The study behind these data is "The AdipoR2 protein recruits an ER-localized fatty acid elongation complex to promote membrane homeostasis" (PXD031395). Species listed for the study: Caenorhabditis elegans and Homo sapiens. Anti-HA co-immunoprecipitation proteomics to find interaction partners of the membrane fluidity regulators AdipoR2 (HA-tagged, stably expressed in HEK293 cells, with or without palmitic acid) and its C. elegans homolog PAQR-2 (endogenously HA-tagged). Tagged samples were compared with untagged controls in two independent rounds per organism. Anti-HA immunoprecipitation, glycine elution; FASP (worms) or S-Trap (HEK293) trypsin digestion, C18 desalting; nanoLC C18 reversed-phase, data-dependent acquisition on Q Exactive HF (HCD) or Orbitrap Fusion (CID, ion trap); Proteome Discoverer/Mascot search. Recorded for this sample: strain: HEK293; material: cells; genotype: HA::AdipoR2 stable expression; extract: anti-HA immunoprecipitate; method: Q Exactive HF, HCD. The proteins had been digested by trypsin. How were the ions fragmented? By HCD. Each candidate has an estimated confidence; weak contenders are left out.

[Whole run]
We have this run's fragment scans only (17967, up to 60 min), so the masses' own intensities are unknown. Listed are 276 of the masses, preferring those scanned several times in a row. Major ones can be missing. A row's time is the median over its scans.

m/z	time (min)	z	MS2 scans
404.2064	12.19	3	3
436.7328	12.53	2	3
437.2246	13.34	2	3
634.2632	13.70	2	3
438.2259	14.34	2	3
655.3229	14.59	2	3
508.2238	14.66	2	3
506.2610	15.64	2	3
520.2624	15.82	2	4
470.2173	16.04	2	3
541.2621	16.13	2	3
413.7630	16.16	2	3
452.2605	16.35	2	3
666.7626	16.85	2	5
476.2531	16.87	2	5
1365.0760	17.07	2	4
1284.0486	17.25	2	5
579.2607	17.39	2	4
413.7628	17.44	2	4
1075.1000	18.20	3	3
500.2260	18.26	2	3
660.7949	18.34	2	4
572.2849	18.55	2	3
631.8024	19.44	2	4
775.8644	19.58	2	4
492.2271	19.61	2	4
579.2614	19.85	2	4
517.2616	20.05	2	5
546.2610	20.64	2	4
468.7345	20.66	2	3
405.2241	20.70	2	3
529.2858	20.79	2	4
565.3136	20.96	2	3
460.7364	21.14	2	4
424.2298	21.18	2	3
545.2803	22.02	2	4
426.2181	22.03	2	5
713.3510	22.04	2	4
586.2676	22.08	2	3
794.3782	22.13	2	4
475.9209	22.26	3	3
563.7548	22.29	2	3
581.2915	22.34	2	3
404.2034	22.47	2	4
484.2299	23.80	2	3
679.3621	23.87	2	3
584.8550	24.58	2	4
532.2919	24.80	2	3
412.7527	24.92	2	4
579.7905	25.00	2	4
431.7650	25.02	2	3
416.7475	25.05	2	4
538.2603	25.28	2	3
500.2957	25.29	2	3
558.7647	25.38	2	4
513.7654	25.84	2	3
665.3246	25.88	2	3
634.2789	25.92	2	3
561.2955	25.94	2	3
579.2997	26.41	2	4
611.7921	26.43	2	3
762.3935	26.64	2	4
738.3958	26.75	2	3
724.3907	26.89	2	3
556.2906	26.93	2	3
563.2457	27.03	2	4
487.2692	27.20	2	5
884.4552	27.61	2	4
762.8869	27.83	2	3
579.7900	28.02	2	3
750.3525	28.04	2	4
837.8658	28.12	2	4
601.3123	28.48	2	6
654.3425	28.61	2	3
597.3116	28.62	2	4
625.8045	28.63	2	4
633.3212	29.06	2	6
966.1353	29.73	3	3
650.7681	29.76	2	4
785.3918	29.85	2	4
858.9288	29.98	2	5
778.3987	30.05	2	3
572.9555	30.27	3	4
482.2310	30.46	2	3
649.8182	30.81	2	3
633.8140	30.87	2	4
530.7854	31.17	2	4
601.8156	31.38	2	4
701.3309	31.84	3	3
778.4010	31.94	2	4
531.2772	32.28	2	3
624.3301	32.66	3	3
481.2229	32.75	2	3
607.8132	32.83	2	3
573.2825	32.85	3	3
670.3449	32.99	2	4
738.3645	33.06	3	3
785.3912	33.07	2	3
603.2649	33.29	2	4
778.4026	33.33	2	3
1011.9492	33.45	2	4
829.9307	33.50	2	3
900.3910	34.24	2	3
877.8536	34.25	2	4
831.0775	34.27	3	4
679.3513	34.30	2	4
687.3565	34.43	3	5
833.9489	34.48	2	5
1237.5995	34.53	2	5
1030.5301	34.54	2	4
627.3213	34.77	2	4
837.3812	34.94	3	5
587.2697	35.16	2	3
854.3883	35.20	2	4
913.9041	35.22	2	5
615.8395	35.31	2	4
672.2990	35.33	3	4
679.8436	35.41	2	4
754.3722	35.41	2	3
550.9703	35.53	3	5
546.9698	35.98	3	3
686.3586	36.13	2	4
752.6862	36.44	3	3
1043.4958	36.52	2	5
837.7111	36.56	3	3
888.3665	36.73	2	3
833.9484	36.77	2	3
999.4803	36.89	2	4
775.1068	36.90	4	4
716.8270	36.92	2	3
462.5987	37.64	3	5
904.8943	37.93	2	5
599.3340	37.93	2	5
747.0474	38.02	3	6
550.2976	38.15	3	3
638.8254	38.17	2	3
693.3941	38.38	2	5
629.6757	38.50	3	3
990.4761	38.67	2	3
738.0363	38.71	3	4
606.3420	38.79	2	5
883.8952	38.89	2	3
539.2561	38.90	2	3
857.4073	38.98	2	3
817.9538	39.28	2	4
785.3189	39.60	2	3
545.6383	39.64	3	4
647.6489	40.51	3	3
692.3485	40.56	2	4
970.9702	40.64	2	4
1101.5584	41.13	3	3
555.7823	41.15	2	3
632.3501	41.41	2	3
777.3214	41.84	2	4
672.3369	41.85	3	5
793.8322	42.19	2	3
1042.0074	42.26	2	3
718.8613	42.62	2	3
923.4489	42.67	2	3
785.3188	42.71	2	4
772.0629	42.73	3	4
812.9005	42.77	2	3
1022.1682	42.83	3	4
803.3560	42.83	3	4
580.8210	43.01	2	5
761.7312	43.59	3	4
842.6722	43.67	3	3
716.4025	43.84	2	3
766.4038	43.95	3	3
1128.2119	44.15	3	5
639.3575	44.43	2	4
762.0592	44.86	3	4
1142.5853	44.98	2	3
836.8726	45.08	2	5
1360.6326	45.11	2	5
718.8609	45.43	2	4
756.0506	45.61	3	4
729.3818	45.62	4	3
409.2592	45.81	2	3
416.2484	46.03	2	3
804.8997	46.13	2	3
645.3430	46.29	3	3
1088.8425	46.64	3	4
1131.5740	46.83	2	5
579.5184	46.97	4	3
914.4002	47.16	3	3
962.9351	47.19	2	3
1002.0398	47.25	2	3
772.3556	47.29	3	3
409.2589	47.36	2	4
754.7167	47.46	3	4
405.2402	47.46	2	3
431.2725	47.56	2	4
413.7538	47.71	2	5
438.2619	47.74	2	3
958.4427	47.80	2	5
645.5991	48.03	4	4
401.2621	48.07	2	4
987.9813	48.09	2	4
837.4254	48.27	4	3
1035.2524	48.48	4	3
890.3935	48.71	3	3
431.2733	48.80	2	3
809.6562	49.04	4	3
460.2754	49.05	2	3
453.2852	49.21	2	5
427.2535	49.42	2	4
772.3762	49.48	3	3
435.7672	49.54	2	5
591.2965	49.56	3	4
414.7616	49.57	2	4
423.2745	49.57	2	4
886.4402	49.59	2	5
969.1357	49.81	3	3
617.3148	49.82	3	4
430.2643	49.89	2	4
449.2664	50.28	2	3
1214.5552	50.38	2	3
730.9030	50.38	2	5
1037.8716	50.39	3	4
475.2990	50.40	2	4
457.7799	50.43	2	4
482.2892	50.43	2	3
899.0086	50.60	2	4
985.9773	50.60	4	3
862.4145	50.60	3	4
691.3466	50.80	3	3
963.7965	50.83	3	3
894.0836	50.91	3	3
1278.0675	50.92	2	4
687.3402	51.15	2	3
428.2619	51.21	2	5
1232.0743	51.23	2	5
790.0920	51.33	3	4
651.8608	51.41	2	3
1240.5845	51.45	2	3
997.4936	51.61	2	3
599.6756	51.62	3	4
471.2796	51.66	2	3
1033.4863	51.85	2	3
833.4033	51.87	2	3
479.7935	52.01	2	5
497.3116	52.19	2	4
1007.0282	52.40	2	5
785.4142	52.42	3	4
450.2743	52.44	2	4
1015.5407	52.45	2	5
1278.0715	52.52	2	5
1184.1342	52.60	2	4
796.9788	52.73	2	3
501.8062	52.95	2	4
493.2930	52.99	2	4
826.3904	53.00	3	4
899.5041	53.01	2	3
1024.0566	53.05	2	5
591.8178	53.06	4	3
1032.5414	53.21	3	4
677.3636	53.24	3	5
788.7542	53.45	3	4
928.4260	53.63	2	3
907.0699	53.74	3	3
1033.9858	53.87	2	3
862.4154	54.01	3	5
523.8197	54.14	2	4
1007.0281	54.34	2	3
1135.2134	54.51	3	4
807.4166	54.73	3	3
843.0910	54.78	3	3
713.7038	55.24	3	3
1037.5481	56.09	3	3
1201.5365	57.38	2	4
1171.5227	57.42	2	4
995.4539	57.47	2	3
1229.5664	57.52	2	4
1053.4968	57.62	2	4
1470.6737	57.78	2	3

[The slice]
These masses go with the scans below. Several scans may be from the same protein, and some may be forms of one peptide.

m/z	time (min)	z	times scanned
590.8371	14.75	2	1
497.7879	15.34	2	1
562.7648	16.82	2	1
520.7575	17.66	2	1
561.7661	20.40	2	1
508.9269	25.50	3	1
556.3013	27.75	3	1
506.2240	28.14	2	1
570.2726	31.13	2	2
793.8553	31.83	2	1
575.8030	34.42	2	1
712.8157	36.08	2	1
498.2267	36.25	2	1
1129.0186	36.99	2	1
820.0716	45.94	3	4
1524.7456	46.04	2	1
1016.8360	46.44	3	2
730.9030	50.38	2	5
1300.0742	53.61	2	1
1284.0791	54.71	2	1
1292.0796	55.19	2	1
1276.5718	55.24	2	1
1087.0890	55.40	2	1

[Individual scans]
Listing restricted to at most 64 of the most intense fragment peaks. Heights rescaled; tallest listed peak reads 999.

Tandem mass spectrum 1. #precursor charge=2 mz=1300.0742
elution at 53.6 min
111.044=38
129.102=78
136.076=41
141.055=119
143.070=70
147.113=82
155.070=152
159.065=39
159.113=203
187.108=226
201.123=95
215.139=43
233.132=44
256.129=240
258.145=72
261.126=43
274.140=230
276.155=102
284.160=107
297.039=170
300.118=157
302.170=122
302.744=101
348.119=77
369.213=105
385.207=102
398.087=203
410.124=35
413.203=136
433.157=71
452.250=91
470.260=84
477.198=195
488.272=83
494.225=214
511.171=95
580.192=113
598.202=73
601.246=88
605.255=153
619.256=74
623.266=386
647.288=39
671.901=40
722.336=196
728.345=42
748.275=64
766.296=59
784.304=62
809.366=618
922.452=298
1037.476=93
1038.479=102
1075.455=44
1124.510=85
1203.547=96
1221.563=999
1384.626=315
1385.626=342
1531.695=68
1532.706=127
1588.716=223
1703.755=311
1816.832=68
Peak assignments: 147.11 is y1 +K, 276.16 is y2 +E, 494.23 is y3 +W[Dioxidation], 623.27 is y4 +E, 722.34 is y5 +V, 809.37 is y6 +S, 922.45 is y7 +I, 1037.48 is y8 +D, 1124.51 is y9 +S, 1221.56 is y10 +P, 1384.63 is y11 +Y, 1531.70 is y12 +F, 1588.72 is y13 +G, 187.11 is b2 +SV, 274.14 is b3 +S, 488.27 is b5 +LT, 784.30 is b7 +C[Methylthio]M[Oxidation], 129.10 is y1-H2O, 258.15 is y2-H2O, 477.20 is y3-NH3, 605.26 is y4-H2O, 1203.55 is y10-H2O, 256.13 is b3-H2O, 369.21 is b4-H2O, 470.26 is b5-H2O, 619.26 is b6-H2O, 766.30 is b7-H2O, 159.11 is a2, 201.12 is int SL, 215.14 is int LT, 233.13 is int M[Oxidation]I-CO, 261.13 is int M[Oxidation]I, 284.16 is int SLT-H2O, 297.04 is int C[Methylthio]M[Oxidation], 300.12 is int PSD, 302.17 is int SLT, 348.12 is int EW[Dioxidation], 398.09 is int TC[Methylthio]M[Oxidation], 410.12 is int C[Methylthio]M[Oxidation]I, 413.20 is int PSDI, 511.17 is int LTC[Methylthio]M[Oxidation], 136.08 is Y immonium, 1038.48 is y8 iso1, 1385.63 is y11 iso1
Assignment: SVSLTC[Methylthio]M[Oxidation]INGFYPSDISVEW[Dioxidation]EK
Confidence in the match: 90%
Also possible: none found

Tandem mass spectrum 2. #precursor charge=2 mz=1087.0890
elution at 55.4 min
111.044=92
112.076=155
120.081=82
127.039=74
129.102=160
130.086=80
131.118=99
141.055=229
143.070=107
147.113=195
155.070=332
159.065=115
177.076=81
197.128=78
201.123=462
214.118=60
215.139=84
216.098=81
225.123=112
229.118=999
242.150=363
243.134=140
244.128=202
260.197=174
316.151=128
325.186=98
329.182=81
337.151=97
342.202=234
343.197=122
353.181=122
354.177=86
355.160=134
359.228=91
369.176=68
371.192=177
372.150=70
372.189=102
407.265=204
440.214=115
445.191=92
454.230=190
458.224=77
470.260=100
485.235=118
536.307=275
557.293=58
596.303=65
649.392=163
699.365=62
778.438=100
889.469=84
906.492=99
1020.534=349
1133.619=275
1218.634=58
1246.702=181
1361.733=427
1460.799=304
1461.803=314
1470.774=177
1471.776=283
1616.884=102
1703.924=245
Peak assignments: 147.11 is y1 +K, 260.20 is y2 +L, 407.27 is y3 +F, 536.31 is y4 +E, 649.39 is y5 +I, 778.44 is y6 +E, 906.49 is y7 +Q, 1020.53 is y8 +N, 1133.62 is y9 +L, 1246.70 is y10 +L, 1361.73 is y11 +D, 1460.80 is y12 +V, 1616.88 is y13 +K[Formyl], 1703.92 is y14 +S, 229.12 is b2 +VE, 342.20 is b3 +L, 470.26 is b4 +Q, 557.29 is b5 +S, 129.10 is y1-H2O, 130.09 is y1-NH3, 889.47 is y7-NH3, 201.12 is a2, 215.14 is int EL-CO, 216.10 is int QS, 225.12 is int EL-H2O, 242.15 is int LQ, 243.13 is int EL, 244.13 is int SK[Formyl], 325.19 is int SK[Formyl]V-H2O, 329.18 is int LQS, 343.20 is int SK[Formyl]V, 353.18 is int ELQ-H2O, 354.18 is int QSK[Formyl]-H2O, 371.19 is int ELQ, 372.15 is int NQE, 372.19 is int QSK[Formyl], 458.22 is int ELQS, 485.24 is int LNQE, 120.08 is F immonium, 1461.80 is y12 iso1
Assignment: VELQSK[Formyl]VDLLNQEIEFLK
Confidence in the match: 90%
Also possible: none found
Protein: Keratin, type II cytoskeletal 2 epidermal (KRT2, P35908) (or a close relative), a common contaminant

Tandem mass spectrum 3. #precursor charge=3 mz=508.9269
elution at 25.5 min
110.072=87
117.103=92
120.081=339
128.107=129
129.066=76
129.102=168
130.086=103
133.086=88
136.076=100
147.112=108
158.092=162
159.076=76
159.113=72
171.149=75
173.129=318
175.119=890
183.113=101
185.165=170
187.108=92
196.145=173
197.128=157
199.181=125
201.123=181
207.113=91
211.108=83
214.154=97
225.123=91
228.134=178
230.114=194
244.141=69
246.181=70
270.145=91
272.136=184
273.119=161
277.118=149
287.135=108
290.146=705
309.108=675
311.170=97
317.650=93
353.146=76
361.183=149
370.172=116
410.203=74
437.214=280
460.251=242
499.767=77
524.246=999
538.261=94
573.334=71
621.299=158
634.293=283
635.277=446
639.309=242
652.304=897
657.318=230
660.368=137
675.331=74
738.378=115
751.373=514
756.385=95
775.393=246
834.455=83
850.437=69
Peak assignments: 175.12 is y1 +R, 290.15 is y2 +N[Deamidated], 437.21 is y3 +F, 524.25 is y4 +S, 652.30 is y5 +Q, 751.37 is y6 +V, 850.44 is y7 +V, 201.12 is b2 +VT, 675.33 is b7, 158.09 is y1-NH3, 272.14 is y2-H2O, 273.12 is y2-NH3, 634.29 is y5-H2O, 635.28 is y5-NH3, 317.65 is y5-H2O 2+, 183.11 is b2-H2O, 311.17 is b3-H2O, 657.32 is b7-H2O, 756.39 is b8-H2O, 173.13 is a2, 159.08 is int GT, 159.11 is int SV-CO, 187.11 is int SV, 228.13 is int VQ, 230.11 is int TQ, 287.14 is int TQG, 120.08 is F immonium
Assignment: VTQGTTSVVQSFN[Deamidated]R
Confidence in the match: 90%
Also possible: none found

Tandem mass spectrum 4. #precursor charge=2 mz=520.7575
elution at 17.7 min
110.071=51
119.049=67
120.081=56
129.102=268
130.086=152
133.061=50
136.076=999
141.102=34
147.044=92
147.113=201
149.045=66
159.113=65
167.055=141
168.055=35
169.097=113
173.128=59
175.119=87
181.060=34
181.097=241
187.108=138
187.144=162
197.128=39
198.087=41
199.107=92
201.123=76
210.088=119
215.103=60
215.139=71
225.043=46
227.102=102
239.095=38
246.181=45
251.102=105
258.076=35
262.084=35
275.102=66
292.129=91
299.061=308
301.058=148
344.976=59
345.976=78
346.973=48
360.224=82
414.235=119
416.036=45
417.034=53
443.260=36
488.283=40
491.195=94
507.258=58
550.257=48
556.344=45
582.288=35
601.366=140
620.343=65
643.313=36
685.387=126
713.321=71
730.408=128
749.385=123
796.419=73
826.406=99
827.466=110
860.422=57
Peak assignments: 147.11 is y1 +K, 246.18 is y2 +V, 360.22 is y3 +N, 507.26 is y4 +M[Oxidation], 620.34 is y5 +L, 749.39 is y6 +E, 292.13 is b2 +YQ, 129.10 is y1-H2O, 130.09 is y1-NH3, 443.26 is y4-CH4SO, 556.34 is y5-CH4SO, 685.39 is y6-CH4SO, 860.42 is y7-NH3, 275.10 is b2-NH3, 136.08 is Y immonium
Assignment: YQELM[Oxidation]NVK
Confidence in the match: 99%
Also possible: none found
Protein: Keratin, type II cytoskeletal 2 epidermal (KRT2, P35908) (or a close relative), a common contaminant

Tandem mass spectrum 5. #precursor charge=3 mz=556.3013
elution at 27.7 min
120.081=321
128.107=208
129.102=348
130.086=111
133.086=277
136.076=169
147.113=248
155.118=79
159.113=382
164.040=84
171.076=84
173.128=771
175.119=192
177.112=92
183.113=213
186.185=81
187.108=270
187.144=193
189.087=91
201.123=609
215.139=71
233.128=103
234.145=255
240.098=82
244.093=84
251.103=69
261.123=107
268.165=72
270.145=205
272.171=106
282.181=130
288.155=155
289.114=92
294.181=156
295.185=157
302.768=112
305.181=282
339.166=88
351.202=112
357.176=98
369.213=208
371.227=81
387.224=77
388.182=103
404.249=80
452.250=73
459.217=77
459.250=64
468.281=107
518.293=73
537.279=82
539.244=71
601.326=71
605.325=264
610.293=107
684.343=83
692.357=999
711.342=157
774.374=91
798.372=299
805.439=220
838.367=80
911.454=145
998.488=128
Peak assignments: 147.11 is y1 +K, 234.15 is y2 +S, 305.18 is y3 +A, 404.25 is y4 +V, 518.29 is y5 +N, 605.33 is y6 +S, 692.36 is y7 +S, 805.44 is y8 +I, 201.12 is b2 +VT, 387.22 is b4 +VS, 129.10 is y1-H2O, 130.09 is y1-NH3, 288.16 is y3-NH3, 183.11 is b2-H2O, 282.18 is b3-H2O, 369.21 is b4-H2O, 468.28 is b5-H2O, 173.13 is a2, 159.11 is int VS-CO, 171.08 is int TS-H2O, 187.11 is int VS, 187.14 is int TI-CO, 189.09 is int TS, 215.14 is int TI, 289.11 is int SSN, 388.18 is int SSNV
Assignment: VTVSVTSSTISSNVASK
Confidence in the match: 99%
Also possible: none found
Protein: Keratin, type II cytoskeletal 2 epidermal (KRT2, P35908) (or a close relative), a common contaminant

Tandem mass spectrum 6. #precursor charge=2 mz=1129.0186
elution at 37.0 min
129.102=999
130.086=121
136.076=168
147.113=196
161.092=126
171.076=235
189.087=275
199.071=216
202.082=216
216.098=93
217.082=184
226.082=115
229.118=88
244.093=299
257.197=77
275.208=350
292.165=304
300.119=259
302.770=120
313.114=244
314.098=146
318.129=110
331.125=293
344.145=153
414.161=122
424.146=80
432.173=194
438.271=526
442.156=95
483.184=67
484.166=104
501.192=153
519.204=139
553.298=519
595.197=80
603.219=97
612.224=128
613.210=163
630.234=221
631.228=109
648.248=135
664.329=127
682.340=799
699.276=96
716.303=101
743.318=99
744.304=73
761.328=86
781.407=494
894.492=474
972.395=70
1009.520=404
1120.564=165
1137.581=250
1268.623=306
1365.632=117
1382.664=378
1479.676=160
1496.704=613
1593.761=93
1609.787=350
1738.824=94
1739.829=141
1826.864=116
Peak assignments: 147.11 is y1 +K, 275.21 is y2 +K, 438.27 is y3 +Y, 553.30 is y4 +D, 682.34 is y5 +E, 781.41 is y6 +V, 894.49 is y7 +L, 1009.52 is y8 +D, 1137.58 is y9 +Q, 1268.62 is y10 +M, 1382.66 is y11 +N, 1496.70 is y12 +N, 1609.79 is y13 +L, 1738.82 is y14 +E, 189.09 is b2 +TS, 318.13 is b3 +Q[Deamidated], 432.17 is b4 +N, 519.20 is b5 +S, 648.25 is b6 +E, 761.33 is b7 +L, 129.10 is y1-H2O, 130.09 is y1-NH3, 257.20 is y2-H2O, 664.33 is y5-H2O, 1365.63 is y11-NH3, 1479.68 is y12-NH3, 171.08 is b2-H2O, 300.12 is b3-H2O, 414.16 is b4-H2O, 501.19 is b5-H2O, 630.23 is b6-H2O, 743.32 is b7-H2O, 744.30 is b7-NH3, 972.40 is b9-NH3, 161.09 is a2, 199.07 is int SQ[Deamidated]-H2O, 202.08 is int NS, 216.10 is int Q[Deamidated]N-CO, 217.08 is int SQ[Deamidated], 229.12 is int DL, 244.09 is int Q[Deamidated]N, 292.17 is int YK, 313.11 is int SQ[Deamidated]N-H2O, 331.13 is int SQ[Deamidated]N, 344.15 is int VED, 136.08 is Y immonium, 1739.83 is y14 iso1
Assignment: TSQ[Deamidated]NSELNNMQDLVEDYKK
Confidence in the match: 98%
Also possible: none found
Protein: Keratin, type II cytoskeletal 2 epidermal (KRT2, P35908) (or a close relative), a common contaminant

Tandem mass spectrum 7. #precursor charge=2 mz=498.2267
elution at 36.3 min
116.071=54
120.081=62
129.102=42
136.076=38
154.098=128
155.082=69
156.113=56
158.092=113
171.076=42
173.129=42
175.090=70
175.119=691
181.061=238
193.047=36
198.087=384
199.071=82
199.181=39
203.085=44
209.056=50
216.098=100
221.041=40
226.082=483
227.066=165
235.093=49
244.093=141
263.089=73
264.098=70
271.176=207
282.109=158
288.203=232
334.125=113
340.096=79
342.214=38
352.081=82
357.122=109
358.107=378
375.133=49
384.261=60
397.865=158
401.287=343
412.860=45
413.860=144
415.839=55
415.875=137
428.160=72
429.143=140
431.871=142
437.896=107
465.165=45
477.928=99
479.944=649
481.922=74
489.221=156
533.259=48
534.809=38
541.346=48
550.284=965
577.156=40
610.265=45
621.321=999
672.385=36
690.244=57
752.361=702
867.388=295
Peak assignments: 175.12 is y1 +R, 288.20 is y2 +I, 401.29 is y3 +L, 550.28 is y4 +C[Methylthio], 621.32 is y5 +A, 752.36 is y6 +M, 867.39 is y7 +D, 244.09 is b2 +QD, 375.13 is b3 +M, 158.09 is y1-NH3, 271.18 is y2-NH3, 384.26 is y3-NH3, 533.26 is y4-NH3, 226.08 is b2-H2O, 227.07 is b2-NH3, 357.12 is b3-H2O, 358.11 is b3-NH3, 428.16 is b4-H2O, 429.14 is b4-NH3, 577.16 is b5-H2O, 690.24 is b6-H2O, 216.10 is a2, 489.22 is precursor-H2O 2+, 175.09 is int MA-CO, 193.05 is int AC[Methylthio]-CO, 203.09 is int MA, 221.04 is int AC[Methylthio], 235.09 is int C[Methylthio]L-CO, 263.09 is int C[Methylthio]L, 334.13 is int AC[Methylthio]L, 352.08 is int MAC[Methylthio], 465.17 is int MAC[Methylthio]L
Assignment: QDMAC[Methylthio]LIR
Confidence in the match: 99%
Also possible: none found
Protein: Keratin, type II cuticular Hb6 (KRT86, O43790) (or a close relative), a common contaminant

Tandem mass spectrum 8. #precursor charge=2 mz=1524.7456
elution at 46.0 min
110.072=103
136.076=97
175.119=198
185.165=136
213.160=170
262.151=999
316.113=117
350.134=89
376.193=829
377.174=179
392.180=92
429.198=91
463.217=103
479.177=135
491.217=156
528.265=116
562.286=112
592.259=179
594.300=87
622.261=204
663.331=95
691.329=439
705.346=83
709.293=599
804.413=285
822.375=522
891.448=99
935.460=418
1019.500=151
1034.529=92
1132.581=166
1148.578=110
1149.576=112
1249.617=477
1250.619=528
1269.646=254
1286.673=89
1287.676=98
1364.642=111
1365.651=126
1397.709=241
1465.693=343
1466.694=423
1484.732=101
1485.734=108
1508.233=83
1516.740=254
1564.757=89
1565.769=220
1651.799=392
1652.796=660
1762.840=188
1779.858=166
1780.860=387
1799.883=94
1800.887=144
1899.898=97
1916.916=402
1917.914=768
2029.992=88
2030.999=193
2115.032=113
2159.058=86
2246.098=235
Peak assignments: 175.12 is y1 +R, 262.15 is y2 +S, 376.19 is y3 +N, 491.22 is y4 +D, 622.26 is y5 +M, 709.29 is y6 +S, 822.38 is y7 +L, 935.46 is y8 +I, 1034.53 is y9 +V, 1148.58 is y10 +N, 1249.62 is y11 +T, 1364.64 is y12 +D, 1465.69 is y13 +T, 1564.76 is y14 +V, 1651.80 is y15 +S, 1779.86 is y16 +Q, 1916.92 is y17 +H, 2029.99 is y18 +I, 213.16 is b2 +VL, 562.29 is b5 +YDA, 691.33 is b6 +E, 804.41 is b7 +I, 891.45 is b8 +S, 1019.50 is b9 +Q, 1132.58 is b10 +I, 1269.65 is b11 +H, 1397.71 is b12 +Q, 1484.73 is b13 +S, 1799.88 is b16 +VTD, 1762.84 is y16-NH3, 1899.90 is y17-NH3, 1466.69 is y26-NH3 2+, 185.17 is a2, 663.33 is a6, 316.11 is int DAE, 350.13 is int YDA, 392.18 is int LYD, 429.20 is int DAEI, 463.22 is int LYDA, 479.18 is int YDAE, 110.07 is H immonium, 136.08 is Y immonium, 1149.58 is y10 iso1, 1250.62 is y11 iso1, 1365.65 is y12 iso1, 1485.73 is b13 iso1, 1652.80 is y15 iso1, 1800.89 is b16 iso1, 1917.91 is y17 iso1, 2031.00 is y18 iso1
Assignment: VLYDAEISQIHQSVTDTNVILSMDNSR
Confidence in the match: 99%
Also possible: none found
Protein: Keratin, type II cytoskeletal 2 epidermal (KRT2, P35908) (or a close relative), a common contaminant

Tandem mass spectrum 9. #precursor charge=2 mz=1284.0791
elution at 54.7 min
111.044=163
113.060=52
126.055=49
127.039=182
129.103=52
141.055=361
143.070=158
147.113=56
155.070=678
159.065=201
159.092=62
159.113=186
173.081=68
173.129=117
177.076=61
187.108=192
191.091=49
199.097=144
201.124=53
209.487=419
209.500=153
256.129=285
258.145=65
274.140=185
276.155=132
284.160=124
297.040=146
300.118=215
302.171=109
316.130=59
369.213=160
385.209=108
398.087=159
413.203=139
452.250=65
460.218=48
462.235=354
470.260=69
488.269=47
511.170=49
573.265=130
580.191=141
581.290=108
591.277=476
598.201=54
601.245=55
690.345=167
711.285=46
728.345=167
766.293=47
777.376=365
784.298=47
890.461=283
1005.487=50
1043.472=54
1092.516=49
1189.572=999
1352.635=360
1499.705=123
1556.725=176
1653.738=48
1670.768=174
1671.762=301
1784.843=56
Against scan 1, this peptide measures about 31.99 Da lighter. The peaks in common include scan 1's b2, b3, b5, b7, y1 and y2. Shifted by that mass: scan 1's y3 to 462.24, y4 to 591.28, y5 to 690.35, y6 to 777.38, y7 to 890.46.
Peak assignments: 147.11 is y1 +K, 276.16 is y2 +E, 462.24 is y3 +W, 591.28 is y4 +E, 690.35 is y5 +V, 777.38 is y6 +S, 890.46 is y7 +I, 1005.49 is y8 +D, 1092.52 is y9 +S, 1189.57 is y10 +P, 1352.64 is y11 +Y, 1499.71 is y12 +F, 1556.73 is y13 +G, 1670.77 is y14 +N, 187.11 is b2 +SV, 274.14 is b3 +S, 488.27 is b5 +LT, 784.30 is b7 +C[Methylthio]M[Oxidation], 129.10 is y1-H2O, 258.15 is y2-H2O, 573.27 is y4-H2O, 1653.74 is y14-NH3, 256.13 is b3-H2O, 369.21 is b4-H2O, 470.26 is b5-H2O, 766.29 is b7-H2O, 159.11 is a2, 173.13 is int SL-CO, 201.12 is int SL, 284.16 is int SLT-H2O, 297.04 is int C[Methylthio]M[Oxidation], 300.12 is int PSD, 302.17 is int SLT, 316.13 is int EW, 398.09 is int TC[Methylthio]M[Oxidation], 413.20 is int PSDI, 511.17 is int LTC[Methylthio]M[Oxidation], 159.09 is W immonium, 1671.76 is y14 iso1
Assignment: SVSLTC[Methylthio]M[Oxidation]INGFYPSDISVEWEK
Confidence in the match: 99%
Also possible: none found

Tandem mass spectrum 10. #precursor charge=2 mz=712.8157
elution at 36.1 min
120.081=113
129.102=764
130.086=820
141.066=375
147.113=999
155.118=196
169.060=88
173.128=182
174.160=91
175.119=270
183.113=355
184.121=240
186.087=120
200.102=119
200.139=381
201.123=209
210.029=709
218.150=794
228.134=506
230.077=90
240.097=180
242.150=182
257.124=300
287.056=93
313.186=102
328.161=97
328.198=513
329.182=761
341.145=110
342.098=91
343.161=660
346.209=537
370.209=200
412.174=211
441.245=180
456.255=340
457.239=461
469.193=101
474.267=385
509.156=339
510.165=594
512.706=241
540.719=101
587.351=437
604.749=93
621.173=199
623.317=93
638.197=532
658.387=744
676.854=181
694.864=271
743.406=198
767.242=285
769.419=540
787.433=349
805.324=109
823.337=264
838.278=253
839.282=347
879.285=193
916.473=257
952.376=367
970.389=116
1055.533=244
Peak assignments: none made
Assignment: unknown

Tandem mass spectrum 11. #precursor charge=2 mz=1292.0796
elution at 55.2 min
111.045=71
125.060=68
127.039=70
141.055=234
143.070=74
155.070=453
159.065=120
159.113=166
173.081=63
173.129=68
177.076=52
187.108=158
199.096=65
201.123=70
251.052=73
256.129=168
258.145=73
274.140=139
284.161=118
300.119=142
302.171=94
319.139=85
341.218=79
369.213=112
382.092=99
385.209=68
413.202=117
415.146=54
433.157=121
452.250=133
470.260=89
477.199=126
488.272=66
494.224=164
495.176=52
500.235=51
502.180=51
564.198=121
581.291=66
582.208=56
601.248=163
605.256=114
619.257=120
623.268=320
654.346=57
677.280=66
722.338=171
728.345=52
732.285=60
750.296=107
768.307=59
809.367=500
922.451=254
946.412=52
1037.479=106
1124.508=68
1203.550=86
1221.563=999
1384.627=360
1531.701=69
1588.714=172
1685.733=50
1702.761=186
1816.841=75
Against scan 1, the neutral mass is about 15.99 Da lighter. The peaks in common include that scan's y6, y7, y8, y9, y10, y11, y12 and y13. Moved by the same mass: that scan's b7 to 768.31.
Peak assignments: 494.22 is y3 +W[Dioxidation]EK, 623.27 is y4 +E, 722.34 is y5 +V, 809.37 is y6 +S, 922.45 is y7 +I, 1037.48 is y8 +D, 1124.51 is y9 +S, 1221.56 is y10 +P, 1384.63 is y11 +Y, 1531.70 is y12 +F, 1588.71 is y13 +G, 1702.76 is y14 +N, 187.11 is b2 +SV, 274.14 is b3 +S, 488.27 is b5 +LT, 768.31 is b7 +C[Methylthio]M, 258.15 is y2-H2O, 477.20 is y3-NH3, 605.26 is y4-H2O, 1203.55 is y10-H2O, 1685.73 is y14-NH3, 256.13 is b3-H2O, 369.21 is b4-H2O, 470.26 is b5-H2O, 619.26 is b6-H2O, 750.30 is b7-H2O, 159.11 is a2, 173.13 is int SL-CO, 201.12 is int SL, 251.05 is int TC[Methylthio], 284.16 is int SLT-H2O, 300.12 is int PSD, 302.17 is int SLT, 319.14 is int NGF, 382.09 is int TC[Methylthio]M, 413.20 is int PSDI, 495.18 is int LTC[Methylthio]M, 500.24 is int PSDIS
Assignment: SVSLTC[Methylthio]MINGFYPSDISVEW[Dioxidation]EK
Confidence in the match: 90%
Also possible: none found

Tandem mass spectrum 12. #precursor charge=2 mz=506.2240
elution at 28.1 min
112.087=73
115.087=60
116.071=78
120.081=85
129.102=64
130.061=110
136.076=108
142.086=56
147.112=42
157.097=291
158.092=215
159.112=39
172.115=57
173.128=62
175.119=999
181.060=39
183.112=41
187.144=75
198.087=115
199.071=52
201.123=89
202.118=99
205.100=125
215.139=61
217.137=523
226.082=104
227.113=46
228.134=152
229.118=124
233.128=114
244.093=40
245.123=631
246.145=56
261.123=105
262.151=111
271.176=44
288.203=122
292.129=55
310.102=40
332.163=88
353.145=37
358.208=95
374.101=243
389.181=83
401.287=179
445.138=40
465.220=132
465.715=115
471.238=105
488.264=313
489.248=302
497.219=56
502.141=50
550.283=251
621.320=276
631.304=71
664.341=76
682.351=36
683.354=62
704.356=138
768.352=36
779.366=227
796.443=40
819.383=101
Compared with scan 7, the neutral mass is about 15.99 Da heavier. Shared peaks include scan 7's b2, y1, y2, y3, y4 and y5. Moved by the same mass: scan 7's y6 to 768.35.
Peak assignments: 175.12 is y1 +R, 288.20 is y2 +I, 401.29 is y3 +L, 550.28 is y4 +C[Methylthio], 621.32 is y5 +A, 768.35 is y6 +M[Oxidation], 244.09 is b2 +QD, 158.09 is y1-NH3, 271.18 is y2-NH3, 704.36 is y6-CH4SO, 819.38 is y7-CH4SO, 226.08 is b2-H2O, 374.10 is b3-NH3, 445.14 is b4-NH3, 497.22 is precursor-H2O 2+, 112.09 is R-NH3 immonium
Assignment: QDM[Oxidation]AC[Methylthio]LIR
Confidence in the match: 99%
Also possible: none found
Protein: Keratin, type II cuticular Hb6 (KRT86, O43790) (or a close relative), a common contaminant

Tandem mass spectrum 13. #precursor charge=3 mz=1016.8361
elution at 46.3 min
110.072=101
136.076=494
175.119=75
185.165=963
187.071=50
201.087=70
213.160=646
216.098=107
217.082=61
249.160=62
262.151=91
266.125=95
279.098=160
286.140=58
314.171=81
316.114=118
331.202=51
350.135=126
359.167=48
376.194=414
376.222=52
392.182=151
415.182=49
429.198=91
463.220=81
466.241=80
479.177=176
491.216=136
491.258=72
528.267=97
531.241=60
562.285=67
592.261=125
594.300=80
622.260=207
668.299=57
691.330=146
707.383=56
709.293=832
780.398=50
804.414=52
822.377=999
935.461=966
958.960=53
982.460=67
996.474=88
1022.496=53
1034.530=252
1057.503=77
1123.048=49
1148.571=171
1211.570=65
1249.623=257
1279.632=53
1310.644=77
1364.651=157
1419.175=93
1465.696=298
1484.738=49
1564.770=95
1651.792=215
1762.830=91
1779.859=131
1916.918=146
Same neutral mass as scan 8, at another charge and at about the same time. Shared peaks include scan 8's y10, y11, y12, y13, y14, y15, y16 and y17.
Peak assignments: 175.12 is y1 +R, 262.15 is y2 +S, 376.19 is y3 +N, 491.22 is y4 +D, 622.26 is y5 +M, 709.29 is y6 +S, 822.38 is y7 +L, 935.46 is y8 +I, 1034.53 is y9 +V, 1148.57 is y10 +N, 1249.62 is y11 +T, 1364.65 is y12 +D, 1465.70 is y13 +T, 1564.77 is y14 +V, 1651.79 is y15 +S, 1779.86 is y16 +Q, 1916.92 is y17 +H, 958.96 is y17 2+, 1123.05 is y20 2+ +SQI, 213.16 is b2 +VL, 376.22 is b3 +Y, 562.29 is b5 +DA, 691.33 is b6 +E, 804.41 is b7 +I, 1484.74 is b13, 359.17 is y3-NH3, 1762.83 is y16-NH3, 185.17 is a2, 187.07 is int DA, 201.09 is int AE, 216.10 is int SQ, 217.08 is int TD, 266.13 is int HQ, 279.10 is int YD, 314.17 is int AEI, 316.11 is int DAE, 350.14 is int YDA, 392.18 is int LYD, 429.20 is int DAEI, 463.22 is int LYDA, 466.24 is int SQIH, 479.18 is int YDAE, 110.07 is H immonium, 136.08 is Y immonium
Assignment: VLYDAEISQIHQSVTDTNVILSMDNSR
Confidence in the match: 99%
Also possible: none found
Protein: Keratin, type II cytoskeletal 2 epidermal (KRT2, P35908) (or a close relative), a common contaminant

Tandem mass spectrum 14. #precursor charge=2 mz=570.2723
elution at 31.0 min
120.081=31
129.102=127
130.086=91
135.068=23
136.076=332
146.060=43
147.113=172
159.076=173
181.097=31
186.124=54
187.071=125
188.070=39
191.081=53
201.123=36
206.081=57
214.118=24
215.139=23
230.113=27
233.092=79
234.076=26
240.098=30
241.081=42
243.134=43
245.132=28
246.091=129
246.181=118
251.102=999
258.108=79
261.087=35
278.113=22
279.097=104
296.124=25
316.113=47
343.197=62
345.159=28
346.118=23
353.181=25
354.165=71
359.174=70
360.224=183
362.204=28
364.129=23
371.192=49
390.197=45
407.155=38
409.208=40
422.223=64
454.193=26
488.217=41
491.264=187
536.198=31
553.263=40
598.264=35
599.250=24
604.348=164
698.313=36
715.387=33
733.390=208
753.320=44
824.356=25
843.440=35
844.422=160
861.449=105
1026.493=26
Relative to scan 4, the neutral mass is about 99.03 Da heavier. The peaks in common include that scan's y1, y2 and y3.
Peak assignments: 147.11 is y1 +K, 246.18 is y2 +V, 360.22 is y3 +N, 491.26 is y4 +M, 604.35 is y5 +L, 733.39 is y6 +E, 861.45 is y7 +Q, 279.10 is b2 +DY, 407.16 is b3 +Q, 536.20 is b4 +E, 129.10 is y1-H2O, 130.09 is y1-NH3, 343.20 is y3-NH3, 843.44 is y7-H2O, 844.42 is y7-NH3, 422.22 is y7-H2O 2+, 261.09 is b2-H2O, 251.10 is a2, 186.12 is int NV-CO, 214.12 is int NV, 215.14 is int EL-CO, 230.11 is int QE-CO, 240.10 is int QE-H2O, 243.13 is int EL, 245.13 is int LM, 246.09 is int MN, 258.11 is int QE, 345.16 is int MNV, 353.18 is int QEL-H2O, 359.17 is int LMN, 371.19 is int QEL, 488.22 is int ELMN, 136.08 is Y immonium
Assignment: DYQELMNVK
Confidence in the match: 99%
Also possible: none found
Protein: Keratin, type II cytoskeletal 2 epidermal (KRT2, P35908) (or a close relative), a common contaminant

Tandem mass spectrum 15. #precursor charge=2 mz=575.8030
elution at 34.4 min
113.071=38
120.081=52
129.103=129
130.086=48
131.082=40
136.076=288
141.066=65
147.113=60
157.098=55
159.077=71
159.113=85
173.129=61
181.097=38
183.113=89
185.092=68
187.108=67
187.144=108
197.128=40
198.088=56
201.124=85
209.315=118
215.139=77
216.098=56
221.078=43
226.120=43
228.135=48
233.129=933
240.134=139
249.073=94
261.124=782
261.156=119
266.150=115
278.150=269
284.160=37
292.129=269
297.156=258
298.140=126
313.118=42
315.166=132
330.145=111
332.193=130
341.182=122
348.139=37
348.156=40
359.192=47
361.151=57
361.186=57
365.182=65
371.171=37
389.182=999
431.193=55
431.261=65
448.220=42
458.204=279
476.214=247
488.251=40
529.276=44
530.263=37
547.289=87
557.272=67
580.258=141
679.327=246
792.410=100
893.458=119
Peak assignments: 147.11 is y1 +K, 261.16 is y2 +N, 332.19 is y3 +A, 431.26 is y4 +V, 580.26 is y5 +C[Methylthio], 679.33 is y6 +V, 792.41 is y7 +I, 893.46 is y8 +T, 547.29 is y10 2+ +TV, 159.08 is b2 +GT, 359.19 is b4 +VT, 129.10 is y1-H2O, 130.09 is y1-NH3, 315.17 is y3-NH3, 488.25 is y9-NH3 2+, 141.07 is b2-H2O, 240.13 is b3-H2O, 341.18 is b4-H2O, 131.08 is a2, 348.14 is int VC[Methylthio]V
Assignment: GTVTIVC[Methylthio]VANK
Confidence in the match: 99%
Also possible: none found

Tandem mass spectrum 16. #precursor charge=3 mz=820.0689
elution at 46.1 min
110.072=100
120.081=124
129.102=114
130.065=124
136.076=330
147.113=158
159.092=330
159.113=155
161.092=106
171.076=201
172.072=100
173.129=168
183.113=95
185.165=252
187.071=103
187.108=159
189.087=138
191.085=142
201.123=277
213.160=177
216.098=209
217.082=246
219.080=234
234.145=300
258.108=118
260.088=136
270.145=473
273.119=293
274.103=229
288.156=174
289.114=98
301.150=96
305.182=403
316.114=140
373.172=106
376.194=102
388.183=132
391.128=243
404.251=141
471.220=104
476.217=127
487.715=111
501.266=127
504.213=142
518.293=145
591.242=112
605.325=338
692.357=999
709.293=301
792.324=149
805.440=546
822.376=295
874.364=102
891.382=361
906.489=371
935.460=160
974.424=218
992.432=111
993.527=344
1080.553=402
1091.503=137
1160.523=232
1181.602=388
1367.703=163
Against scan 5, this peptide measures about 791.30 Da heavier. The peaks in common include that scan's y1, y2, y3, y4, y5, y6, y7 and y8. Moved by the same mass: that scan's b2 to 992.43 (b10 here).
Peak assignments: 147.11 is y1 +K, 234.15 is y2 +S, 305.18 is y3 +A, 404.25 is y4 +V, 518.29 is y5 +N, 605.33 is y6 +S, 692.36 is y7 +S, 805.44 is y8 +I, 906.49 is y9 +T, 993.53 is y10 +S, 1080.55 is y11 +S, 1181.60 is y12 +T, 1367.70 is y14 +SV, 219.08 is b2 +MS, 391.13 is b4 +GD, 504.21 is b5 +L, 591.24 is b6 +S, 792.32 is b8 +SN, 891.38 is b9 +V, 992.43 is b10 +T, 1091.50 is b11 +V, 129.10 is y1-H2O, 288.16 is y3-NH3, 501.27 is y5-NH3, 874.36 is b9-NH3, 974.42 is b10-H2O, 1160.52 is b12-H2O, 191.09 is a2, 476.22 is a5, 159.11 is int VS-CO, 161.09 is int TS-CO, 171.08 is int TS-H2O, 173.13 is int LS-CO, 183.11 is int LS-H2O, 187.11 is int VS, 189.09 is int TS, 201.12 is int LS, 260.09 is int SGD, 289.11 is int SSN, 301.15 is int SNV, 373.17 is int SGDL, 388.18 is int SSNV
Assignment: MSGDLSSNVTVSVTSSTISSNVASK
Confidence in the match: 99%
Also possible: none found
Protein: Keratin, type II cytoskeletal 2 epidermal (KRT2, P35908) (or a close relative), a common contaminant

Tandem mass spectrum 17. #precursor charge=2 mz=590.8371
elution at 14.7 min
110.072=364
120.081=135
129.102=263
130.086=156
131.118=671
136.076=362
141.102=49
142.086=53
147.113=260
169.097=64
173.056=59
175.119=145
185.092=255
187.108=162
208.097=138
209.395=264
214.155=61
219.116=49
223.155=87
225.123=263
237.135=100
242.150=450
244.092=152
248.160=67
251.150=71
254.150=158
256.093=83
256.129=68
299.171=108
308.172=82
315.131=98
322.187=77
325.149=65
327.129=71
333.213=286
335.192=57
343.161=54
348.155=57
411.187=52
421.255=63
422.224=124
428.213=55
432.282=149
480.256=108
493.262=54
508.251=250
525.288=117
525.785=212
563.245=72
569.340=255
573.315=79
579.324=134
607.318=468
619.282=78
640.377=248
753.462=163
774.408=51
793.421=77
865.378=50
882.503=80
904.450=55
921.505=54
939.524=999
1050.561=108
Peak assignments: 147.11 is y1 +K, 333.21 is y2 +K[Carboxymethyl], 432.28 is y3 +V, 569.34 is y4 +H, 640.38 is y5 +A, 753.46 is y6 +I, 882.50 is y7 +E, 939.52 is y8 +G, 242.15 is b2 +LQ, 299.17 is b3 +G, 428.21 is b4 +E, 129.10 is y1-H2O, 130.09 is y1-NH3, 1050.56 is y9-NH3, 525.29 is y9-H2O 2+, 525.79 is y9-NH3 2+, 225.12 is b2-NH3, 411.19 is b4-NH3, 214.16 is a2, 237.14 is int HV, 308.17 is int AHV, 315.13 is int QGE, 322.19 is int IAH, 421.26 is int IAHV, 110.07 is H immonium
Assignment: LQGEIAHVK[Carboxymethyl]K
Confidence in the match: 75%
Also possible: none found
Protein: Keratin, type II cytoskeletal 2 epidermal (KRT2, P35908) (or a close relative), a common contaminant, if the peptide is right

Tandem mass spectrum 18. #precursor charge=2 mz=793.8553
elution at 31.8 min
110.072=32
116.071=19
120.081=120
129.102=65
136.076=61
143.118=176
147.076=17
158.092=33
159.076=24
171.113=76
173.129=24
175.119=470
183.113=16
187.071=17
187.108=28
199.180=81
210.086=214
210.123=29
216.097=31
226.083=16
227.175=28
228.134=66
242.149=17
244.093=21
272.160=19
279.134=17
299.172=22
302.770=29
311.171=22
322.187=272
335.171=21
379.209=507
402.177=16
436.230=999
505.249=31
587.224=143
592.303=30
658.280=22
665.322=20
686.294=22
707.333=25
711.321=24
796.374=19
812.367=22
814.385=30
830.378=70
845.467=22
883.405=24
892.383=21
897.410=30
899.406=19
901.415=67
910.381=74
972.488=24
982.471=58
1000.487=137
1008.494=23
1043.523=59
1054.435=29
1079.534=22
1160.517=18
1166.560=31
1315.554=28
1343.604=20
Peak assignments: 175.12 is y1 +R, 322.19 is y2 +F, 379.21 is y3 +G, 436.23 is y4 +G, 587.22 is y5 +C[Trioxidation], 686.29 is y6 +V, 910.38 is y8 +HS, 1054.44 is y10 +GS, 1315.55 is y13 +GGF, 658.28 is y13 2+, 171.11 is b2 +GL, 272.16 is b3 +T, 814.39 is b9, 901.42 is b10 +S, 1000.49 is b11 +V, 158.09 is y1-NH3, 311.17 is b4-H2O, 796.37 is b9-H2O, 883.41 is b10-H2O, 982.47 is b11-H2O, 143.12 is a2, 972.49 is a11, 159.08 is int TG, 187.11 is int SV, 216.10 is int TGG, 110.07 is H immonium, 120.08 is F immonium
Assignment: GLTGGFGSHSVC[Trioxidation]GGFR
Confidence in the match: 85%
Also possible: none found
Protein: Keratin, type II cuticular Hb6 (KRT86, O43790) (or a close relative), a common contaminant

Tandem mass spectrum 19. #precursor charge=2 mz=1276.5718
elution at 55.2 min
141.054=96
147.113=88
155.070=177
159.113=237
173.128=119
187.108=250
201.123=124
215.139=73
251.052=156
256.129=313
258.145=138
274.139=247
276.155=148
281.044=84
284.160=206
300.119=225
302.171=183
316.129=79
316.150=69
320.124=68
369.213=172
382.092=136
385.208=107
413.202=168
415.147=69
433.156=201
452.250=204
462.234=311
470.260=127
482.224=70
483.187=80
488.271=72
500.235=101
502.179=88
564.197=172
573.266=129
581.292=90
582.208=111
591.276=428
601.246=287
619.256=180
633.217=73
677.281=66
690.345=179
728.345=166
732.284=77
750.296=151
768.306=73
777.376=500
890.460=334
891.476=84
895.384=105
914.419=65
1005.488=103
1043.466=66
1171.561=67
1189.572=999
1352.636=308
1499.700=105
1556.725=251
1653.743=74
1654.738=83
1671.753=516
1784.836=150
Against scan 9, the neutral mass is about 15.01 Da lighter. The peaks in common include that scan's y5, y6, y7, y8, y10, y11, y12 and y13.
Peak assignments: 147.11 is y1 +K, 276.16 is y2 +E, 462.23 is y3 +W, 591.28 is y4 +E, 690.35 is y5 +V, 777.38 is y6 +S, 890.46 is y7 +I, 1005.49 is y8 +D, 1189.57 is y10 +PS, 1352.64 is y11 +Y, 1499.70 is y12 +F, 1556.73 is y13 +G, 1671.75 is y14 +N[Deamidated], 1784.84 is y15 +I, 187.11 is b2 +SV, 274.14 is b3 +S, 488.27 is b5 +LT, 768.31 is b7 +C[Methylthio]M, 258.15 is y2-H2O, 573.27 is y4-H2O, 1171.56 is y10-H2O, 1653.74 is y14-H2O, 1654.74 is y14-NH3, 256.13 is b3-H2O, 369.21 is b4-H2O, 470.26 is b5-H2O, 619.26 is b6-H2O, 750.30 is b7-H2O, 159.11 is a2, 173.13 is int SL-CO, 201.12 is int SL, 215.14 is int LT, 251.05 is int TC[Methylthio], 281.04 is int C[Methylthio]M, 284.16 is int SLT-H2O, 300.12 is int PSD, 302.17 is int SLT, 316.13 is int EW, 316.15 is int SDI, 320.12 is int N[Deamidated]GF, 382.09 is int TC[Methylthio]M, 413.20 is int PSDI, 483.19 is int N[Deamidated]GFY, 500.24 is int PSDIS
Assignment: SVSLTC[Methylthio]MIN[Deamidated]GFYPSDISVEWEK
Confidence in the match: 99%
Also possible: none found

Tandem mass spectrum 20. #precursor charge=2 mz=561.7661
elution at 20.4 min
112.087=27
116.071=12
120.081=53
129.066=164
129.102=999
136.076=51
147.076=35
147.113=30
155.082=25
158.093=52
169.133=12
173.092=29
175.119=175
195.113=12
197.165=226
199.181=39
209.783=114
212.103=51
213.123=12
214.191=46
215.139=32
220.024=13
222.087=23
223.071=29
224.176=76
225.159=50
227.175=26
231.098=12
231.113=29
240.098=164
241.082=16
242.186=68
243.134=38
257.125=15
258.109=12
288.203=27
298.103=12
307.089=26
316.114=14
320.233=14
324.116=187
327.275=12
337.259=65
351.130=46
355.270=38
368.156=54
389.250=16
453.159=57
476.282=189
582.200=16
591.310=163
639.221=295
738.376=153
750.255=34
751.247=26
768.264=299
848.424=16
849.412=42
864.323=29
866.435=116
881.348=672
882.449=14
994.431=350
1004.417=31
Peak assignments: 175.12 is y1 +R, 324.12 is y2 +C[Methylthio], 453.16 is y3 +E, 582.20 is y4 +E, 639.22 is y5 +G, 768.26 is y6 +E, 881.35 is y7 +L, 994.43 is y8 +L, 242.19 is b2 +KL, 355.27 is b3 +L, 158.09 is y1-NH3, 307.09 is y2-NH3, 750.26 is y6-H2O, 864.32 is y7-NH3, 224.18 is b2-H2O, 225.16 is b2-NH3, 337.26 is b3-H2O, 214.19 is a2, 327.28 is a3, 199.18 is int LL-CO, 215.14 is int LE-CO, 227.18 is int LL, 243.13 is int LE, 298.10 is int EGE-H2O, 316.11 is int EGE, 112.09 is R-NH3 immonium
Assignment: KLLEGEEC[Methylthio]R
Confidence in the match: 99%
Also possible: none found
Protein: Keratin, type II cytoskeletal 2 epidermal (KRT2, P35908) (or a close relative), a common contaminant

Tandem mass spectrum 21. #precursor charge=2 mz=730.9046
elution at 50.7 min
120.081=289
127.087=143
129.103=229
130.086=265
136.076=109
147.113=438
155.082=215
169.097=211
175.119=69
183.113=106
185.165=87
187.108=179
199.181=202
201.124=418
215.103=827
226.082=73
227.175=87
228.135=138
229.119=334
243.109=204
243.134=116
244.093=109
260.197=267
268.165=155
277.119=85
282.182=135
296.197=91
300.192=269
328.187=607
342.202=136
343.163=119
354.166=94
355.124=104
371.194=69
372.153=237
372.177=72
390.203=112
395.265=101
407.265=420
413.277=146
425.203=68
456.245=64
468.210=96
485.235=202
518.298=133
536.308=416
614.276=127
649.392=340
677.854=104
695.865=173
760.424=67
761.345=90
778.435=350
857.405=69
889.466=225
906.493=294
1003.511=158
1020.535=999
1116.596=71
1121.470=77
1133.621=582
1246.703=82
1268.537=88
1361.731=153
Relative to scan 2, this peptide measures about 712.37 Da lighter. The peaks in common include scan 2's y4, y5, y6, y7, y8, y9, y10 and y11.
Peak assignments: 147.11 is y1 +K, 260.20 is y2 +L, 407.27 is y3 +F, 536.31 is y4 +E, 649.39 is y5 +I, 778.44 is y6 +E, 906.49 is y7 +Q, 1020.54 is y8 +N, 1133.62 is y9 +L, 1246.70 is y10 +L, 1361.73 is y11 +D, 215.10 is b2 +VD, 328.19 is b3 +L, 129.10 is y1-H2O, 130.09 is y1-NH3, 518.30 is y4-H2O, 760.42 is y6-H2O, 889.47 is y7-NH3, 1003.51 is y8-NH3, 1116.60 is y9-NH3, 187.11 is a2, 300.19 is a3, 199.18 is int LL-CO, 201.12 is int DL-CO, 227.18 is int LL, 228.14 is int LN, 229.12 is int DL, 243.11 is int NQ, 243.13 is int EI, 277.12 is int EF, 342.20 is int DLL, 354.17 is int EIE-H2O, 371.19 is int QEI, 372.15 is int NQE, 372.18 is int EIE, 390.20 is int IEF, 456.25 is int DLLN, 485.24 is int LNQE, 120.08 is F immonium
Assignment: VDLLNQEIEFLK
Confidence in the match: 99%
Also possible: none found
Protein: Keratin, type II cytoskeletal 2 epidermal (KRT2, P35908) (or a close relative), a common contaminant

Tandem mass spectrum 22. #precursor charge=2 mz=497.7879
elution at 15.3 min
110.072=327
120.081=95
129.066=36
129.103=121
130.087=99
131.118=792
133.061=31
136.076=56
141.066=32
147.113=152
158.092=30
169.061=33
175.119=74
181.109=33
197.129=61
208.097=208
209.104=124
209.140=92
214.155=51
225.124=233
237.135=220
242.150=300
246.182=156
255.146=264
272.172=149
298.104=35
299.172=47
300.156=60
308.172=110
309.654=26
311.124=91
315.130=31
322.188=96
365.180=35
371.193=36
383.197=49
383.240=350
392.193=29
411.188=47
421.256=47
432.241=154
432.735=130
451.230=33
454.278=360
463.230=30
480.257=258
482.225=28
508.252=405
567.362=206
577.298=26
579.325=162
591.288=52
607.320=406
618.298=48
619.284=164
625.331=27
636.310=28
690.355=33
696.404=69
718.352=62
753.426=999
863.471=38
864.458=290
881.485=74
Peak assignments: 147.11 is y1 +K, 246.18 is y2 +V, 383.24 is y3 +H, 454.28 is y4 +A, 567.36 is y5 +I, 696.40 is y6 +E, 753.43 is y7 +G, 881.49 is y8 +Q, 242.15 is b2 +LQ, 299.17 is b3 +G, 129.10 is y1-H2O, 130.09 is y1-NH3, 863.47 is y8-H2O, 864.46 is y8-NH3, 432.24 is y8-H2O 2+, 432.74 is y8-NH3 2+, 225.12 is b2-NH3, 411.19 is b4-NH3, 214.16 is a2, 181.11 is int AH-CO, 209.10 is int AH, 209.14 is int HV-CO, 237.14 is int HV, 300.16 is int GEI, 308.17 is int AHV, 315.13 is int QGE, 322.19 is int IAH, 371.19 is int GEIA, 421.26 is int IAHV, 451.23 is int EIAH, 110.07 is H immonium
Assignment: LQGEIAHVK
Confidence in the match: 99%
Also possible: none found
Protein: Keratin, type II cytoskeletal 2 epidermal (KRT2, P35908) (or a close relative), a common contaminant

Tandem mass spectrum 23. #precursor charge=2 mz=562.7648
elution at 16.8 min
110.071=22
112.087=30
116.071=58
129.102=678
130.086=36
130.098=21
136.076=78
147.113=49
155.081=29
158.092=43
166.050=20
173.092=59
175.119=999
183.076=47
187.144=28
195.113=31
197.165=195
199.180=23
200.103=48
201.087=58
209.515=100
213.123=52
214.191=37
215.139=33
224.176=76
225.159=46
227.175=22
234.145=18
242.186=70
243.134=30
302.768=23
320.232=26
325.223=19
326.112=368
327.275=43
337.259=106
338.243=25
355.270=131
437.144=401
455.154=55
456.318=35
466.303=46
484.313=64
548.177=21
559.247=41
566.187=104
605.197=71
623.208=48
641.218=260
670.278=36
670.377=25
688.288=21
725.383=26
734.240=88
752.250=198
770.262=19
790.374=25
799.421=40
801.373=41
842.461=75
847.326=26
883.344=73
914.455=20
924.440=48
Compared with scan 20, this peptide measures about 2.00 Da heavier. Recurring here: scan 20's b2, b3 and y1. Moved by the same mass: scan 20's y2 to 326.11, y3 to 455.15, y5 to 641.22, y6 to 770.26, y7 to 883.34.
Peak assignments: 175.12 is y1 +R, 326.11 is y2 +C[Trioxidation], 455.15 is y3 +E, 641.22 is y5 +GE, 770.26 is y6 +E, 883.34 is y7 +L, 242.19 is b2 +KL, 355.27 is b3 +L, 484.31 is b4 +E, 670.38 is b6 +GE, 799.42 is b7 +E, 158.09 is y1-NH3, 437.14 is y3-H2O, 566.19 is y4-H2O, 623.21 is y5-H2O, 752.25 is y6-H2O, 224.18 is b2-H2O, 225.16 is b2-NH3, 337.26 is b3-H2O, 338.24 is b3-NH3, 466.30 is b4-H2O, 234.15 is b4-NH3 2+, 214.19 is a2, 327.28 is a3, 456.32 is a4, 199.18 is int LL-CO, 215.14 is int LE-CO, 227.18 is int LL, 243.13 is int LE, 112.09 is R-NH3 immonium
Assignment: KLLEGEEC[Trioxidation]R
Confidence in the match: 90%
Also possible: none found
Protein: Keratin, type II cytoskeletal 2 epidermal (KRT2, P35908) (or a close relative), a common contaminant

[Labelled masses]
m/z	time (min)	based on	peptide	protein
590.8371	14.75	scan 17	LQGEIAHVK[Carboxymethyl]K (uncertain)	KRT2 (or a close relative), a contaminant, if the peptide is right
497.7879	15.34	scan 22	LQGEIAHVK	KRT2 (or a close relative), a contaminant
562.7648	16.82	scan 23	KLLEGEEC[Trioxidation]R	KRT2 (or a close relative), a contaminant
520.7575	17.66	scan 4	YQELM[Oxidation]NVK	KRT2 (or a close relative), a contaminant
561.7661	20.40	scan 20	KLLEGEEC[Methylthio]R	KRT2 (or a close relative), a contaminant
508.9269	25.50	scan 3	VTQGTTSVVQSFN[Deamidated]R	-
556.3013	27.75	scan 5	VTVSVTSSTISSNVASK	KRT2 (or a close relative), a contaminant
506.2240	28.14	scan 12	QDM[Oxidation]AC[Methylthio]LIR	KRT86 (or a close relative), a contaminant
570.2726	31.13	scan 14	DYQELMNVK	KRT2 (or a close relative), a contaminant
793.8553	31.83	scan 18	GLTGGFGSHSVC[Trioxidation]GGFR	KRT86 (or a close relative), a contaminant
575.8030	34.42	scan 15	GTVTIVC[Methylthio]VANK	-
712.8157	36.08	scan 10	not assigned	-
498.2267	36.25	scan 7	QDMAC[Methylthio]LIR	KRT86 (or a close relative), a contaminant
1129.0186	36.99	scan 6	TSQ[Deamidated]NSELNNMQDLVEDYKK	KRT2 (or a close relative), a contaminant
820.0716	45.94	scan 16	MSGDLSSNVTVSVTSSTISSNVASK	KRT2 (or a close relative), a contaminant
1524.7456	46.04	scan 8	VLYDAEISQIHQSVTDTNVILSMDNSR	KRT2 (or a close relative), a contaminant
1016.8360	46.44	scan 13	VLYDAEISQIHQSVTDTNVILSMDNSR	KRT2 (or a close relative), a contaminant
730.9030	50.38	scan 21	VDLLNQEIEFLK	KRT2 (or a close relative), a contaminant
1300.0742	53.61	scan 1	SVSLTC[Methylthio]M[Oxidation]INGFYPSDISVEW[Dioxidation]EK	-
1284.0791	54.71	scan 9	SVSLTC[Methylthio]M[Oxidation]INGFYPSDISVEWEK	-
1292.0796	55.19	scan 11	SVSLTC[Methylthio]MINGFYPSDISVEW[Dioxidation]EK	-
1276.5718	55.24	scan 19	SVSLTC[Methylthio]MIN[Deamidated]GFYPSDISVEWEK	-
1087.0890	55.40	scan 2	VELQSK[Formyl]VDLLNQEIEFLK	KRT2 (or a close relative), a contaminant

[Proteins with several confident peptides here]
- Scans 2, 4, 5, 6, 8, 13, 14, 16, 20, 21, 22 and 23: 10 peptides of Keratin, type II cytoskeletal 2 epidermal (KRT2, P35908), a common contaminant. These scans cover residues 248-266, 297-341, 406-414, 462-470 and 482-515 of its 639 residues. 3 of the peptides could also come from a close relative. Scan 17 may belong here too.
- Scans 7, 12 and 18: 2 peptides of Keratin, type II cuticular Hb6 (KRT86, O43790), a common contaminant. These scans cover residues 40-55 and 380-387 of its 486 residues. Each could also come from a close relative.